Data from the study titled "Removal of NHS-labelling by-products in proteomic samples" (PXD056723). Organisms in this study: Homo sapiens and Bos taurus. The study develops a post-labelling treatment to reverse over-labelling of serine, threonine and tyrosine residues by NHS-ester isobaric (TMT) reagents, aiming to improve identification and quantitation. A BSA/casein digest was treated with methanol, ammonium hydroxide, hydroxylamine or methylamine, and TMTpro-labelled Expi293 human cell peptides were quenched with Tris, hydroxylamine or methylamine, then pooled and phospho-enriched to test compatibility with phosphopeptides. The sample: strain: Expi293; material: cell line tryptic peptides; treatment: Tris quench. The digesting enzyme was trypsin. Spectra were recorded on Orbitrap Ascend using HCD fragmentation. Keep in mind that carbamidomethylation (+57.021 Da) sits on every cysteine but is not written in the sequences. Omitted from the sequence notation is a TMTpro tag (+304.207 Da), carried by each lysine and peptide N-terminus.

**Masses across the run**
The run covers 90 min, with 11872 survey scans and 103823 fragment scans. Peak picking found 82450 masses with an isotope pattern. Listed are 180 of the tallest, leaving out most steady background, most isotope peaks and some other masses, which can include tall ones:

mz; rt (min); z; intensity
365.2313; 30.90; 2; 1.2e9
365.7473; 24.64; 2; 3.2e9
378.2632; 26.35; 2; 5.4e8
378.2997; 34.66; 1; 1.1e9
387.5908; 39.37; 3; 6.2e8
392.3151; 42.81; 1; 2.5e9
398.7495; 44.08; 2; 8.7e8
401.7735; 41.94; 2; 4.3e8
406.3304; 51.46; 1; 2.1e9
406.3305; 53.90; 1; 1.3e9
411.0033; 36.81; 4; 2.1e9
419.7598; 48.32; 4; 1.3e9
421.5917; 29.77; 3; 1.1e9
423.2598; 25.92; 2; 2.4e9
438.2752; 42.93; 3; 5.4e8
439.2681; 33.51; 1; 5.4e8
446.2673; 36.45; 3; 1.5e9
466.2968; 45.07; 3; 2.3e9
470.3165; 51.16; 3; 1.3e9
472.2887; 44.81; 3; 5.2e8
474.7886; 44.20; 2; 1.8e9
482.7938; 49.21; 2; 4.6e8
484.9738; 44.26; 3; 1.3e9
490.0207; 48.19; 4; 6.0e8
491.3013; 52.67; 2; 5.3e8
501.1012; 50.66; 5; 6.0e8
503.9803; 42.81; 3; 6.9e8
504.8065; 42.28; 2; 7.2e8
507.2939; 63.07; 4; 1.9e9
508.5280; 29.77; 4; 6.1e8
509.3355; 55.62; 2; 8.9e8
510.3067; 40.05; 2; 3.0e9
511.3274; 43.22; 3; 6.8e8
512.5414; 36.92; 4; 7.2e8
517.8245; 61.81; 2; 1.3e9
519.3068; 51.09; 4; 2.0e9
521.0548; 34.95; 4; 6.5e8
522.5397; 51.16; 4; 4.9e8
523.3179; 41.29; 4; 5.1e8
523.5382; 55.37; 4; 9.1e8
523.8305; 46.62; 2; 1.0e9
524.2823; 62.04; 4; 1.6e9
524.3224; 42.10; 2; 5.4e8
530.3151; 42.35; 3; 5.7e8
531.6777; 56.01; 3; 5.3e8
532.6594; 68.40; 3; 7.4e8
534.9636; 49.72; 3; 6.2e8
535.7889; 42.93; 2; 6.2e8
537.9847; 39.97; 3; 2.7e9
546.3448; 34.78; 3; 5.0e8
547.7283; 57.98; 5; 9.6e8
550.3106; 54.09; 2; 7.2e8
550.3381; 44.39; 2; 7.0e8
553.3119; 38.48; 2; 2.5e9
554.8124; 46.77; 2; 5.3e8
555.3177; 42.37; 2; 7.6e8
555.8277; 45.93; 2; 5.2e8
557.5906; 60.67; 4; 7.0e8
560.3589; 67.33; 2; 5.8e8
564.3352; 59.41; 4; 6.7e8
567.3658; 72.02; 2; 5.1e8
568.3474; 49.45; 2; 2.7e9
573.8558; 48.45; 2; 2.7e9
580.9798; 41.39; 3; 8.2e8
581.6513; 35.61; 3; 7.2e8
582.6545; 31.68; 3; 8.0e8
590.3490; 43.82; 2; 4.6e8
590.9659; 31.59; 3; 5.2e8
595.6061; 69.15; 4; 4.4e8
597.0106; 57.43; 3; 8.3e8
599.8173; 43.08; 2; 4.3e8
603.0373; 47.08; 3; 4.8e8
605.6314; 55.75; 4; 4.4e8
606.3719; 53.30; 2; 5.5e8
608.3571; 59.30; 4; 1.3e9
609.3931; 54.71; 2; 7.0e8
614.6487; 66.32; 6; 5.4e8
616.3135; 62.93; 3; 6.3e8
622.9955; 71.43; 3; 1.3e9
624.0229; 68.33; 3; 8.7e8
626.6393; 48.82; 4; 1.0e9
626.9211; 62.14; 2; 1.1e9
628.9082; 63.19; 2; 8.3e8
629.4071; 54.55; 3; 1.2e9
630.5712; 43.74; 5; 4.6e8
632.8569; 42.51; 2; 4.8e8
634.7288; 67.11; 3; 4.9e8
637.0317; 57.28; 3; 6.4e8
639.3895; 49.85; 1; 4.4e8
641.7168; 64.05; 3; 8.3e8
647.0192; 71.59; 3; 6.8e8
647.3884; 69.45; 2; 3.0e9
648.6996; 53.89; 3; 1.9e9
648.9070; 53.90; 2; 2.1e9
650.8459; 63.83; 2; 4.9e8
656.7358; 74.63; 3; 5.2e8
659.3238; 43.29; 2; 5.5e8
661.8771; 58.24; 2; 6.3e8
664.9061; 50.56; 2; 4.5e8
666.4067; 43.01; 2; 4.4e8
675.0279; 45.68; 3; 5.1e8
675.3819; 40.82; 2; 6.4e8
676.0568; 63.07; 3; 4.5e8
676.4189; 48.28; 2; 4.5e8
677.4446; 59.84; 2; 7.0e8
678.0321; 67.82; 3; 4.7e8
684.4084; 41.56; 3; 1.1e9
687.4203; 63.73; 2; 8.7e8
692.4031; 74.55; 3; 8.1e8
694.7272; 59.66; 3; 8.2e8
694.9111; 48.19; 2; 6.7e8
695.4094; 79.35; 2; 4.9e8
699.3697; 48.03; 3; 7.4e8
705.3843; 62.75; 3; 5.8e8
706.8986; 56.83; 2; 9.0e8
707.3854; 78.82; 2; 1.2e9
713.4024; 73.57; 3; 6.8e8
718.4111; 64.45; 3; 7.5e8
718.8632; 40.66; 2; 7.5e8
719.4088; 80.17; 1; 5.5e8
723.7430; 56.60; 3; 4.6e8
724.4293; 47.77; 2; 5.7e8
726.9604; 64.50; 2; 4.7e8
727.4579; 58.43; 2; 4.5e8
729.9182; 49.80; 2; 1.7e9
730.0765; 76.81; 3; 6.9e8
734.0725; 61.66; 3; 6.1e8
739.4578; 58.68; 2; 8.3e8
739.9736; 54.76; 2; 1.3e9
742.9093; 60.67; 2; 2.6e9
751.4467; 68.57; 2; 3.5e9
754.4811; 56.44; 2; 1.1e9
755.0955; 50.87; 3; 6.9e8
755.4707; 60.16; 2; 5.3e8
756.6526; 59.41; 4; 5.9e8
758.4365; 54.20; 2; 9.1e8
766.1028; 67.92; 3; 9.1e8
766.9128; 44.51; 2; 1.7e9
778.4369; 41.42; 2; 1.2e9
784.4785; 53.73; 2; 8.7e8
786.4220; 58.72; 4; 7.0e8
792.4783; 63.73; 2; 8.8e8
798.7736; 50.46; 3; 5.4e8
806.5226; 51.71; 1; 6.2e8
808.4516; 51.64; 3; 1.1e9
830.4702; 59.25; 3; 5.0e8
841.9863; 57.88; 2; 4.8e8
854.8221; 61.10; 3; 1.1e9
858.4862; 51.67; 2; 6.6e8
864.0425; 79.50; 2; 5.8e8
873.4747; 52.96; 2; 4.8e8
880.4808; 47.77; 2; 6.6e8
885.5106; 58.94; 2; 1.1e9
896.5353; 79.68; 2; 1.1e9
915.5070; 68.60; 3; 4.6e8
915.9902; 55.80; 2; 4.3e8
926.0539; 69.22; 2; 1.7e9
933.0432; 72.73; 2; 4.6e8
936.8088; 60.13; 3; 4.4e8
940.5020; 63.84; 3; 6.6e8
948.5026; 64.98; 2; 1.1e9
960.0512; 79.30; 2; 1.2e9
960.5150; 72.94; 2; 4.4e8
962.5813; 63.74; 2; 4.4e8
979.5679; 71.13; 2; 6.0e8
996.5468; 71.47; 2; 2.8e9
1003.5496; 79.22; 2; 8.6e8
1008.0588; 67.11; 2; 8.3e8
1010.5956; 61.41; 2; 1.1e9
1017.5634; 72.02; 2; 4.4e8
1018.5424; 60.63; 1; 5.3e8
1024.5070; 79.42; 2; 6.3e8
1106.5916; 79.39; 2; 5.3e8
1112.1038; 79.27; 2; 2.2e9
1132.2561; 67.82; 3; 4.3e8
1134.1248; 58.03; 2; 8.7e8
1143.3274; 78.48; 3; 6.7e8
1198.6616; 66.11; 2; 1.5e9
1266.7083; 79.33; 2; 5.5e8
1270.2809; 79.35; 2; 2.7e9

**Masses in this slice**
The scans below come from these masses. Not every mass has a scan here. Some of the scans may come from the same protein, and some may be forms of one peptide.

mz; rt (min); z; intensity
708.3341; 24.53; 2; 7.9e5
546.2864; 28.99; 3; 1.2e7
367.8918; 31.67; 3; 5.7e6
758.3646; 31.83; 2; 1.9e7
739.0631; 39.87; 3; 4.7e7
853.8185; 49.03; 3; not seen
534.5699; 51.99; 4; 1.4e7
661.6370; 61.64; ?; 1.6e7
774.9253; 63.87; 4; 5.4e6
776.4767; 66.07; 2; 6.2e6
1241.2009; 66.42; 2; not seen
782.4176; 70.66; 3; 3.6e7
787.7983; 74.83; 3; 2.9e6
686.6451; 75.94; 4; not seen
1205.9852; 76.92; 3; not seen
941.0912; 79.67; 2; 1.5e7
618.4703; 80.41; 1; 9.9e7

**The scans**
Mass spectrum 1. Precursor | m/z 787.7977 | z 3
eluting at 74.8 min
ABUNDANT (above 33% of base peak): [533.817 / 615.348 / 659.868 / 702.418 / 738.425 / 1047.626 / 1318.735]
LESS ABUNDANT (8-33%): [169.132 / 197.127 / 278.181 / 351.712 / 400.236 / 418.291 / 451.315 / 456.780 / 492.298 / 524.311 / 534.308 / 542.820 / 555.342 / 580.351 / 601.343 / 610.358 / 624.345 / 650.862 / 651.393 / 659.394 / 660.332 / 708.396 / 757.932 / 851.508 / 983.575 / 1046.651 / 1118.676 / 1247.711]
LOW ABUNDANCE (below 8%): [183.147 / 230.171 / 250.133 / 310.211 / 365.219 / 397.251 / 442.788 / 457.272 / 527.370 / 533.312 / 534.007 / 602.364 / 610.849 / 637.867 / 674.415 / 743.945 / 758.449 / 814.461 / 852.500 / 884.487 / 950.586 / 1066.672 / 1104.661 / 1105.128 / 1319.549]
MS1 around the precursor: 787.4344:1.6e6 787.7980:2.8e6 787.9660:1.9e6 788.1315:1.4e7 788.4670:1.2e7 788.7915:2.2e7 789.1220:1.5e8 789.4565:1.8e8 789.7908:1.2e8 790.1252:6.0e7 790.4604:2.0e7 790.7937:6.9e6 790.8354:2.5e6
Fragment ions: -
Suggested sequence: unknown

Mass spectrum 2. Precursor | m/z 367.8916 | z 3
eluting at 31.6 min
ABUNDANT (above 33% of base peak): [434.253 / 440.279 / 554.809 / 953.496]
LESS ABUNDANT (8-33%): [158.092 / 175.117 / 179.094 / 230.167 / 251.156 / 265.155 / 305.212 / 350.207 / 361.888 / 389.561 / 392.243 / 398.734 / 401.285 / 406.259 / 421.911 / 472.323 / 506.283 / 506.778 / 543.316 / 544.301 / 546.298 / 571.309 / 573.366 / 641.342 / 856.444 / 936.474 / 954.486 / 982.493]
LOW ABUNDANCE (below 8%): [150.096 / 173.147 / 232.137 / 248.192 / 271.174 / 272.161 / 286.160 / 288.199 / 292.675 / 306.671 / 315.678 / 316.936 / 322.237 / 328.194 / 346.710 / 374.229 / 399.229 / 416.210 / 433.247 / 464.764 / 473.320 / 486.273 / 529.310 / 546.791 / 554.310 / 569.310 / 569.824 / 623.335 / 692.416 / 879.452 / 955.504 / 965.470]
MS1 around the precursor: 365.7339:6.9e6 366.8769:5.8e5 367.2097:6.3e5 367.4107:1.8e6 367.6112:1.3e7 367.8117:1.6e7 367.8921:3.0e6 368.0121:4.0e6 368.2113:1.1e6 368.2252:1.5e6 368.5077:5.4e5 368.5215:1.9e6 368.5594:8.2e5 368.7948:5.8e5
Fragment ions:
mz,ion
361.888,prec-H2O+++
392.243,b1+
175.117,y1+
305.212,tag ion
573.366,y5+
472.323,y4+
401.285,y3+
398.734,b5-H2O++
265.155,b2++
158.092,y1-NH3+
271.174,y2-NH3+
288.199,y2+
346.710,y6-H2O++
306.671,b3-H2O++
692.416,y6-H2O+
315.678,b3++
Suggested sequence: SHTALLR
Confidence: 99%

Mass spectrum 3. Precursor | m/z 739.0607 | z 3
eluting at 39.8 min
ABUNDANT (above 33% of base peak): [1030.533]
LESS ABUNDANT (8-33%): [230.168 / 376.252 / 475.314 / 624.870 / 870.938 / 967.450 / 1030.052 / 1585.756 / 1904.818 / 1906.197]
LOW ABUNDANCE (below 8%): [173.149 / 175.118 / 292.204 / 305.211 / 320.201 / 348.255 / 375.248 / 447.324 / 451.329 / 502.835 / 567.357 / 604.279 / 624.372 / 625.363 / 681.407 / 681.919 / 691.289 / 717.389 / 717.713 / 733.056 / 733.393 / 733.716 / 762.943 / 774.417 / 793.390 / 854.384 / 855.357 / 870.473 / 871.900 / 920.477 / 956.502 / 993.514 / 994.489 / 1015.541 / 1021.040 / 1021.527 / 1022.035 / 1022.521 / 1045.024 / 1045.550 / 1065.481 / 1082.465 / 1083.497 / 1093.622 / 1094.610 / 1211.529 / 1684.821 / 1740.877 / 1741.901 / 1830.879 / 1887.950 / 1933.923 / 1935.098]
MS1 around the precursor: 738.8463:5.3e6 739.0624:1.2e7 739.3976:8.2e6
Fragment ions:
mz,ion
870.938,y15++
624.870,b6++
967.450,y11+
475.314,b2+
376.252,b1+
920.477,y16++
854.384,y10+
1740.877,y15+
733.393,prec-NH3+++
762.943,b8++
1082.465,y12+
681.407,b7++
1211.529,y13+
604.279,y8+
502.835,b4++
733.056,prec-H2O+++
175.118,y1+
567.357,b5++
305.211,tag ion
348.255,a1+
447.324,a2+
1021.040,b16++
Suggested sequence: AVPKEDIYSGGGGGGSR
Confidence: 99%

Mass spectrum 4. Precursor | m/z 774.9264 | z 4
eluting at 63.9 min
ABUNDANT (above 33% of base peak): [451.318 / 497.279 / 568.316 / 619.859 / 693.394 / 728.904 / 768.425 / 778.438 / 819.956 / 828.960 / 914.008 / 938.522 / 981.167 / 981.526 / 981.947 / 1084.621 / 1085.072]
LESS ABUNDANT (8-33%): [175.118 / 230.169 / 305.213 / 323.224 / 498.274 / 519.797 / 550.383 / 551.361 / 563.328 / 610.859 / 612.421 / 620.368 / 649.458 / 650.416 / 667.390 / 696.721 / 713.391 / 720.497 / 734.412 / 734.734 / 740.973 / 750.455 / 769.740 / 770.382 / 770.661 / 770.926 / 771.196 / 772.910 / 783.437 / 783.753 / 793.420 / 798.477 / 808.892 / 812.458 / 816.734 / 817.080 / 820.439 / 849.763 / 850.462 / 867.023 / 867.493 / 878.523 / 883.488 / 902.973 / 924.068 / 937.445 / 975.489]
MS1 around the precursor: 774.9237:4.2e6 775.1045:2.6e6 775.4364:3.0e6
Fragment ions:
mz,ion
451.318,y1+
812.458,b5+
798.477,y10++
713.391,b4+
740.973,y9++
867.023,y11++
770.661,prec-NH3++++
550.383,y2+
612.421,y6++
808.892,b11++
720.497,y4+
937.445,b14++
649.458,y3+
305.213,tag ion
Suggested sequence: GFGFVYFQNHDAADKAAVVK
Confidence: 99%

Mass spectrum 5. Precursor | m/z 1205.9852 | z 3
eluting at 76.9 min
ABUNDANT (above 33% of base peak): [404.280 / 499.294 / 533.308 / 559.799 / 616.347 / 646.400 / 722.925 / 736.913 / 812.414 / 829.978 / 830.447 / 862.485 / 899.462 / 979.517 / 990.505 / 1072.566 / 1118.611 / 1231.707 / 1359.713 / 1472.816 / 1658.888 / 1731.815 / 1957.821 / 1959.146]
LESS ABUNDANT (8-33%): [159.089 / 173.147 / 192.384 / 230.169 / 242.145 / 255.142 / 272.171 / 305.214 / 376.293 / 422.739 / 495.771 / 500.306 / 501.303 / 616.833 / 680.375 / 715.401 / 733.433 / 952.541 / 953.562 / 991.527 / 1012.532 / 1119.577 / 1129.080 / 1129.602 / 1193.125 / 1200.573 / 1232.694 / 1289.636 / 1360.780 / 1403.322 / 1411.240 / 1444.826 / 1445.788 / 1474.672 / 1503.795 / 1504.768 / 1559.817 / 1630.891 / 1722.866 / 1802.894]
Fragment ions:
mz,ion
499.294,y4+
979.517,y15++
722.925,y10++
1472.816,b10+
829.978,y12++
1658.888,b11+
1359.713,b9+
646.400,b3+
812.414,y7+
899.462,y8+
1072.566,y16++
862.485,b5+
1231.707,b8+
1118.611,b7+
404.280,b1+
1444.826,y10+
733.433,b4+
1193.125,y18++
272.171,y2+
305.214,tag ion
1129.080,y17++
1012.532,y9+
1630.891,a11+
159.089,Imm-W
255.142,y2-NH3+
376.293,a1+
Suggested sequence: VELSEQQLQLWPSDVDKLSPTDNLPR
Confidence: 99%

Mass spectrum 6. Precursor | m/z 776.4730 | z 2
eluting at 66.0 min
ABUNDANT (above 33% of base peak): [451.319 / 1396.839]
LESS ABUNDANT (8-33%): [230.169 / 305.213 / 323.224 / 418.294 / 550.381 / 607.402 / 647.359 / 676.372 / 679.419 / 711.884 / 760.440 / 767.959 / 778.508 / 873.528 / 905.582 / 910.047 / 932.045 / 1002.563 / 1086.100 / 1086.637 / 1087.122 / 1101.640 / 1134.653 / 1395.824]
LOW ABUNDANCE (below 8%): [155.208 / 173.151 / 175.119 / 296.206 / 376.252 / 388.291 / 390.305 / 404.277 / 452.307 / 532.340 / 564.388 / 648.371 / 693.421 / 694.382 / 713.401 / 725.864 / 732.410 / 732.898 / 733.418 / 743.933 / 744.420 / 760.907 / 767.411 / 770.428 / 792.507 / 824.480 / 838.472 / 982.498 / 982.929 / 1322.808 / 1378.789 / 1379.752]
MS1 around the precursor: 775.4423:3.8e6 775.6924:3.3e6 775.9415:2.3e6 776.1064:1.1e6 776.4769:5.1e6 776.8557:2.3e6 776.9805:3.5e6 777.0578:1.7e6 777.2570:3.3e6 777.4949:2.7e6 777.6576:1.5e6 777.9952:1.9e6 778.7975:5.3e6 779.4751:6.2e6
Fragment ions:
mz,ion
451.319,y1+
418.294,b1+
647.359,b3+
1002.563,b6+
305.213,tag ion
767.959,prec-NH3++
679.419,y3+
1101.640,b7+
905.582,y5+
760.440,b4+
873.528,b5+
1134.653,y7+
550.381,y2+
792.507,y4+
390.305,a1+
532.340,b2+
Suggested sequence: INDIIEVK
Confidence: 99%

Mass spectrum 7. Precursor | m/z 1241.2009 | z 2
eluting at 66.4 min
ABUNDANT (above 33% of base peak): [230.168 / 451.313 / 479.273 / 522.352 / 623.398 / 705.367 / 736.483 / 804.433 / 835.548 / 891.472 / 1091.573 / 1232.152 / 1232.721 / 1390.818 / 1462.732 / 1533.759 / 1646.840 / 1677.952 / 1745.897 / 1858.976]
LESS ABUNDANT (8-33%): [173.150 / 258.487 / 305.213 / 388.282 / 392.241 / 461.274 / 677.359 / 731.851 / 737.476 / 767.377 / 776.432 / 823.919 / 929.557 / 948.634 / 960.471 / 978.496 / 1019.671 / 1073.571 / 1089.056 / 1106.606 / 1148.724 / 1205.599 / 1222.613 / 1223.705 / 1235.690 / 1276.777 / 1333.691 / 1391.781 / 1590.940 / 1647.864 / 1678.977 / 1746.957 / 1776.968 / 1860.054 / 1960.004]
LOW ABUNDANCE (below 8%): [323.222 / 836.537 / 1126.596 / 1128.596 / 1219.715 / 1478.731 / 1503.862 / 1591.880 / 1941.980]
Fragment ions:
mz,ion
736.483,y4+
451.313,y1+
623.398,y3+
1745.897,b14+
804.433,b5+
479.273,b2+
522.352,y2+
705.367,b4+
1646.840,b13+
835.548,y5+
1677.952,y13+
1091.573,b8+
1858.976,b15+
1533.759,b12+
1390.818,y10+
1462.732,b11+
891.472,b6+
392.241,b1+
1019.671,y7+
948.634,y6+
1333.691,b10+
305.213,tag ion
978.496,b7+
1590.940,y12+
1148.724,y8+
1073.571,b8-H2O+
1276.777,y9+
Suggested sequence: SSPEVSSINQEALVLTAK
Confidence: 99%

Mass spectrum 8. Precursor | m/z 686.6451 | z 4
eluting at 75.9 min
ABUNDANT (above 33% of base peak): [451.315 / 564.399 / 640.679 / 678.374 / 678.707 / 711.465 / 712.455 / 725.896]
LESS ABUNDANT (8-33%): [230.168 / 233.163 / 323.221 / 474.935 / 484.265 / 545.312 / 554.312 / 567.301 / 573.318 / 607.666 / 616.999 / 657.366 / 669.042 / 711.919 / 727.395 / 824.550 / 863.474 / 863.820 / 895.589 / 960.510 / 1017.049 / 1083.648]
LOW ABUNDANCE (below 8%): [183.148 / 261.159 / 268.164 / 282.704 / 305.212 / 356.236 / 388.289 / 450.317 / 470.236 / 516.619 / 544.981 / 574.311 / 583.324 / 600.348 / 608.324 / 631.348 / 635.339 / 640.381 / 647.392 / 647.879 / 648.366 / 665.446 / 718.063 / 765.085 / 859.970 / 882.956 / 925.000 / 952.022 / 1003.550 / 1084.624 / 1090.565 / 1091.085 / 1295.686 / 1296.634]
Fragment ions:
mz,ion
451.315,y1+
640.679,b12+++
711.465,y3+
564.399,y2+
678.707,b13+++ 13C
678.374,b13+++
727.395,b14+++
824.550,y4+
895.589,y5+
567.301,b2+
1083.648,y7+
268.164,internal PLG
925.000,b11++
647.392,y9++
305.212,tag ion
470.236,internal PLGMA
952.022,b12-NH3++
282.704,y2++
356.236,y3++
583.324,internal PLGMAI
Suggested sequence: FDLSKNHPLGMAIFLK
Confidence: 90%

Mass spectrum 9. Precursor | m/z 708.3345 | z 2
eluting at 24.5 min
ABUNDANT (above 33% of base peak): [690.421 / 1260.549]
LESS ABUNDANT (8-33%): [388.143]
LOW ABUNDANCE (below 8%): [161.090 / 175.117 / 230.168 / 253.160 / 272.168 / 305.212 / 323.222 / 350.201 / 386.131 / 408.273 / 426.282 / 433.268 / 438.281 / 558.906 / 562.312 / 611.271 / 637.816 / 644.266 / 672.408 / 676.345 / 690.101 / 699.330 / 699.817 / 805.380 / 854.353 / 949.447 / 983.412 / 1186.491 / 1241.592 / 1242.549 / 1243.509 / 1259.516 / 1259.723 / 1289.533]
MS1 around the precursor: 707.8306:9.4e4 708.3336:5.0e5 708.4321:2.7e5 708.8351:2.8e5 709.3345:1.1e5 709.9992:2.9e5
Fragment ions:
mz,ion
305.212,tag ion
175.117,y1+
699.817,prec-NH3++
611.271,y5+
805.380,b4+
699.330,prec-H2O++
949.447,b6+
983.412,y8+
854.353,y7+
676.345,b3+
433.268,b1+
562.312,b2+
Suggested sequence: QENESGYER
Confidence: 90%

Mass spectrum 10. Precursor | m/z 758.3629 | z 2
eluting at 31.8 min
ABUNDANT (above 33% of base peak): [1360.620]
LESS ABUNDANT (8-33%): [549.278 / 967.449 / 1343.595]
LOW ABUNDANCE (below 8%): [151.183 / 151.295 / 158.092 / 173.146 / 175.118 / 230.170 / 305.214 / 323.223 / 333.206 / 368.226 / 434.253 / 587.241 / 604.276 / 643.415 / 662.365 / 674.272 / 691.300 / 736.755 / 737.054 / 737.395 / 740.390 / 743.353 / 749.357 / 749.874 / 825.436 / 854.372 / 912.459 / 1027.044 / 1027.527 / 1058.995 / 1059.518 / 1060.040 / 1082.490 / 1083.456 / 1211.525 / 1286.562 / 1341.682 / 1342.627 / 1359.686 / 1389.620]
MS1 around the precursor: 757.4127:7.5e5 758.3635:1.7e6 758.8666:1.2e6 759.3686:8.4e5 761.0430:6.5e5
Relative to scan 3, this peptide measures about 699.45 Da lighter. Recurring here: that scan's y1+, y8+, y10+ and y11+.
Fragment ions:
mz,ion
967.449,y11+
549.278,b2+
1082.490,y12+
749.357,prec-H2O++
175.118,y1+
854.372,y10+
434.253,b1+
662.365,b3+
691.300,y9+
825.436,b4+
604.276,y8+
912.459,b5+
158.092,y1-NH3+
305.214,tag ion
587.241,y8-NH3+
674.272,y9-NH3+
Suggested sequence: EDIYSGGGGGGSR
Confidence: 99%

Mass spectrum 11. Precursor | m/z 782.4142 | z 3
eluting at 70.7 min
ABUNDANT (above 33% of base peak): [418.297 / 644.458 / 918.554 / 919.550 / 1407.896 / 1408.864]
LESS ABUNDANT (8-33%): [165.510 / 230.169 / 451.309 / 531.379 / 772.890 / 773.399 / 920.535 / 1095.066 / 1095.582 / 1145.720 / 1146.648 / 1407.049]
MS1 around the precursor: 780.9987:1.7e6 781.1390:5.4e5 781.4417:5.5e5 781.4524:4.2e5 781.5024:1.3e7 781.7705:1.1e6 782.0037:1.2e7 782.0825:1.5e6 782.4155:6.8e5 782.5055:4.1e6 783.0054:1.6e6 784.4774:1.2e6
Fragment ions: -
Suggested sequence: no reliable match

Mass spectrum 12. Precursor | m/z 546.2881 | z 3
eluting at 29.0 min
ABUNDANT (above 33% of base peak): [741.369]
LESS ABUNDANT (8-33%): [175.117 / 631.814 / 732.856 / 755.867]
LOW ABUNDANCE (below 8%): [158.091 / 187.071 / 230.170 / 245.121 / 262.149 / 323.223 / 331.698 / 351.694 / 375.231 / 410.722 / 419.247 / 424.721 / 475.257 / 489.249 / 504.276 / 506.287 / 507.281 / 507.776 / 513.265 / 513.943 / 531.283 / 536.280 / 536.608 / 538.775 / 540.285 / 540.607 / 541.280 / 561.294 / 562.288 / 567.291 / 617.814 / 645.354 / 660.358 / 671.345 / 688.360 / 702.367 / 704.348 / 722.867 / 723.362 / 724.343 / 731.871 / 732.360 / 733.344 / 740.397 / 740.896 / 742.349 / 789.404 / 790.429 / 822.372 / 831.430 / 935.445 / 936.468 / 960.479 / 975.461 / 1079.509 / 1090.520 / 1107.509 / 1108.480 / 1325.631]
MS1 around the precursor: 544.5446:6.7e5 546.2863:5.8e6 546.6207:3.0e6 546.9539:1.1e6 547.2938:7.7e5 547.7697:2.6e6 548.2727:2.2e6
Fragment ions:
mz,ion
175.117,y1+
631.814,b10++
540.285,prec-H2O+++
561.294,y5+
375.231,y3+
660.358,y6+
975.461,y9+
731.871,b12++
489.249,b7++
158.091,y1-NH3+
789.404,y7+
688.360,b11++
540.607,prec-NH3+++
245.121,y2-NH3+
331.698,b4++
424.721,b6++
567.291,b9++
645.354,b4-NH3+
960.479,b7-NH3+
506.287,b3+
351.694,b5-NH3++
831.430,b6-NH3+
538.775,b8++
419.247,b2+
504.276,y4+
723.362,b12-NH3++
262.149,y2+
722.867,b12-H2O++
Suggested sequence: GGSRGEEVGELSR
Confidence: 99%

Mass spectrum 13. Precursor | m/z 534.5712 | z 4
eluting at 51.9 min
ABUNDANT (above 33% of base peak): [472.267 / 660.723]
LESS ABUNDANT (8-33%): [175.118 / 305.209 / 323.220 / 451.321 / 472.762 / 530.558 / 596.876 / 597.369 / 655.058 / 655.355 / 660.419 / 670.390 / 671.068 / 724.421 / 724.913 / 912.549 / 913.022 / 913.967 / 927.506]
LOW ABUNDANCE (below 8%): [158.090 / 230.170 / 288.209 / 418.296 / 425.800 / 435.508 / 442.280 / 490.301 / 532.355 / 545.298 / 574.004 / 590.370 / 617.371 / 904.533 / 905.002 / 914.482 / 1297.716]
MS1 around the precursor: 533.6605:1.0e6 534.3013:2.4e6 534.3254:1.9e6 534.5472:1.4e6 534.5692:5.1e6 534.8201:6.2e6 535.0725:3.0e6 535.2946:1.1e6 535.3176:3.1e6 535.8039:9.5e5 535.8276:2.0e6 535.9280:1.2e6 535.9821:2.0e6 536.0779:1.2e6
Fragment ions:
mz,ion
472.267,y7++
596.876,b5++
175.118,y1+
574.004,b9+++
532.355,b4++
418.296,b1+
158.090,y1-NH3+
545.298,y4+
425.800,b2++
Suggested sequence: LKVNELREELQR
Confidence: 99%

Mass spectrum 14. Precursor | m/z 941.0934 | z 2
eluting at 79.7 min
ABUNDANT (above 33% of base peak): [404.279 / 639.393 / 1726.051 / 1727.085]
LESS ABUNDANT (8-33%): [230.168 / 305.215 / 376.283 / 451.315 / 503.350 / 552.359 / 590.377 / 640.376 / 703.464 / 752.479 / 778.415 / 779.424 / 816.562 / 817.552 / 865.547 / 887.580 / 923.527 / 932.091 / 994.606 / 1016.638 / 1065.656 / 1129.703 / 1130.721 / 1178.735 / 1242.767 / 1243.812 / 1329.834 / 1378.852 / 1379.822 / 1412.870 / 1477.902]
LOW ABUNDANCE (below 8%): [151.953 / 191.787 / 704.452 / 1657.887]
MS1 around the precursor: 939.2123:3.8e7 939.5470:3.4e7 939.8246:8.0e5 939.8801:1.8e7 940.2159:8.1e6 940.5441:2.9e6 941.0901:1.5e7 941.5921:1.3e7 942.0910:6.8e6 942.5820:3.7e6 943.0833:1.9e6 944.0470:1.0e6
Fragment ions:
mz,ion
639.393,y3+
404.279,b1+
816.562,b5+
451.315,y1+
1065.656,y7+
1129.703,b8+
503.350,b2+
752.479,y4+
1242.767,b9+
1016.638,b7+
1178.735,y8+
703.464,b4+
1477.902,y11+
865.547,y5+
552.359,y2+
1378.852,y10+
887.580,b6+
932.091,prec-H2O++
590.377,b3+
376.283,a1+
994.606,y6+
305.215,tag ion
1329.834,b10+
1412.870,b11-H2O+
Suggested sequence: VVSIIAELLSTK
Confidence: 99%

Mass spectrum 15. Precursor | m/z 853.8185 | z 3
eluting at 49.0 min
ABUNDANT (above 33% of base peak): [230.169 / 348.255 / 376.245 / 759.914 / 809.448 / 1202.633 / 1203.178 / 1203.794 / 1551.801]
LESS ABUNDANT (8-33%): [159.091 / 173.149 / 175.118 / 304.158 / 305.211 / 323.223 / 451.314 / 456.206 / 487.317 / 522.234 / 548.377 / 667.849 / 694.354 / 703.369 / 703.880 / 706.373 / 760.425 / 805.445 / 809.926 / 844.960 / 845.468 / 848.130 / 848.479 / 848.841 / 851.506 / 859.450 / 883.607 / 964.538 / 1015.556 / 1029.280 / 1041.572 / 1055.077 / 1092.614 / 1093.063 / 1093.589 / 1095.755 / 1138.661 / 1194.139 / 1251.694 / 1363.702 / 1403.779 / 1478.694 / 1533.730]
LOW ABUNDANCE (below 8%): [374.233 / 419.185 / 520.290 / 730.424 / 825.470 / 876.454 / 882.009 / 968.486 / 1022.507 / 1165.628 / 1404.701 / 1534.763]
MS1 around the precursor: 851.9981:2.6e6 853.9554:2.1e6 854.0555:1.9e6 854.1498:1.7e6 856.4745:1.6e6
Fragment ions:
mz,ion
376.245,b1+
348.255,a1+
1092.614,y14++
451.314,y1+
305.211,tag ion
548.377,y4++
1055.077,b14++
859.450,b6+
883.607,y2+
848.130,prec-NH3+++
1095.755,y4+
1015.556,y12++
1022.507,b7+
Suggested sequence: APGAEEYAQQDVLKK
Confidence: 99%

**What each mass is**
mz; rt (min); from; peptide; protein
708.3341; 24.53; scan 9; QENESGYER; HNRNPUL1
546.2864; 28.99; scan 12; GGSRGEEVGELSR; CNP
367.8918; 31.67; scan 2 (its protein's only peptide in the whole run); SHTALLR; LAMP2 (rests on one peptide)
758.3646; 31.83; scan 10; EDIYSGGGGGGSR; HNRNPA0
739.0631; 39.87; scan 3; AVPKEDIYSGGGGGGSR; HNRNPA0
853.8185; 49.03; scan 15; APGAEEYAQQDVLKK; CNP
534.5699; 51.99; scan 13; LKVNELREELQR; HNRNPUL1
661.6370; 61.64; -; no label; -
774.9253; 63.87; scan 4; GFGFVYFQNHDAADKAAVVK; HNRNPA0
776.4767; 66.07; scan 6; INDIIEVK; MYO1D
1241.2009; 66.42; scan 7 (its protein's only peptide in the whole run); SSPEVSSINQEALVLTAK; CHRAC1 (rests on one peptide)
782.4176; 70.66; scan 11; no label; -
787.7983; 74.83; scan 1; no label; -
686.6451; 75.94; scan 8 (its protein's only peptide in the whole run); FDLSKNHPLGMAIFLK; FASN (rests on one peptide)
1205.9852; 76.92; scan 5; VELSEQQLQLWPSDVDKLSPTDNLPR; CNP
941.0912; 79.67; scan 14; VVSIIAELLSTK; MYO1D
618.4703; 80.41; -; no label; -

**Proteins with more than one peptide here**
- Scans 3, 4 and 10: 3 peptides of Heterogeneous nuclear ribonucleoprotein A0 (HNRNPA0, Q13151). These scans cover residues 140-159 and 173-189 of its 305 residues.
- Scans 5, 12 and 15: 3 peptides of 2',3'-cyclic-nucleotide 3'-phosphodiesterase (CNP, P09543). These scans cover residues 262-276, 300-325 and 357-369 of its 421 residues.
- Scans 6 and 14: 2 peptides of Unconventional myosin-Id (MYO1D, O94832). These scans cover residues 296-307 and 359-366 of its 1006 residues.
- Scans 9 and 13: 2 peptides of Heterogeneous nuclear ribonucleoprotein U-like protein 1 (HNRNPUL1, Q9BUJ2). These scans cover residues 6-17 and 118-126 of its 856 residues.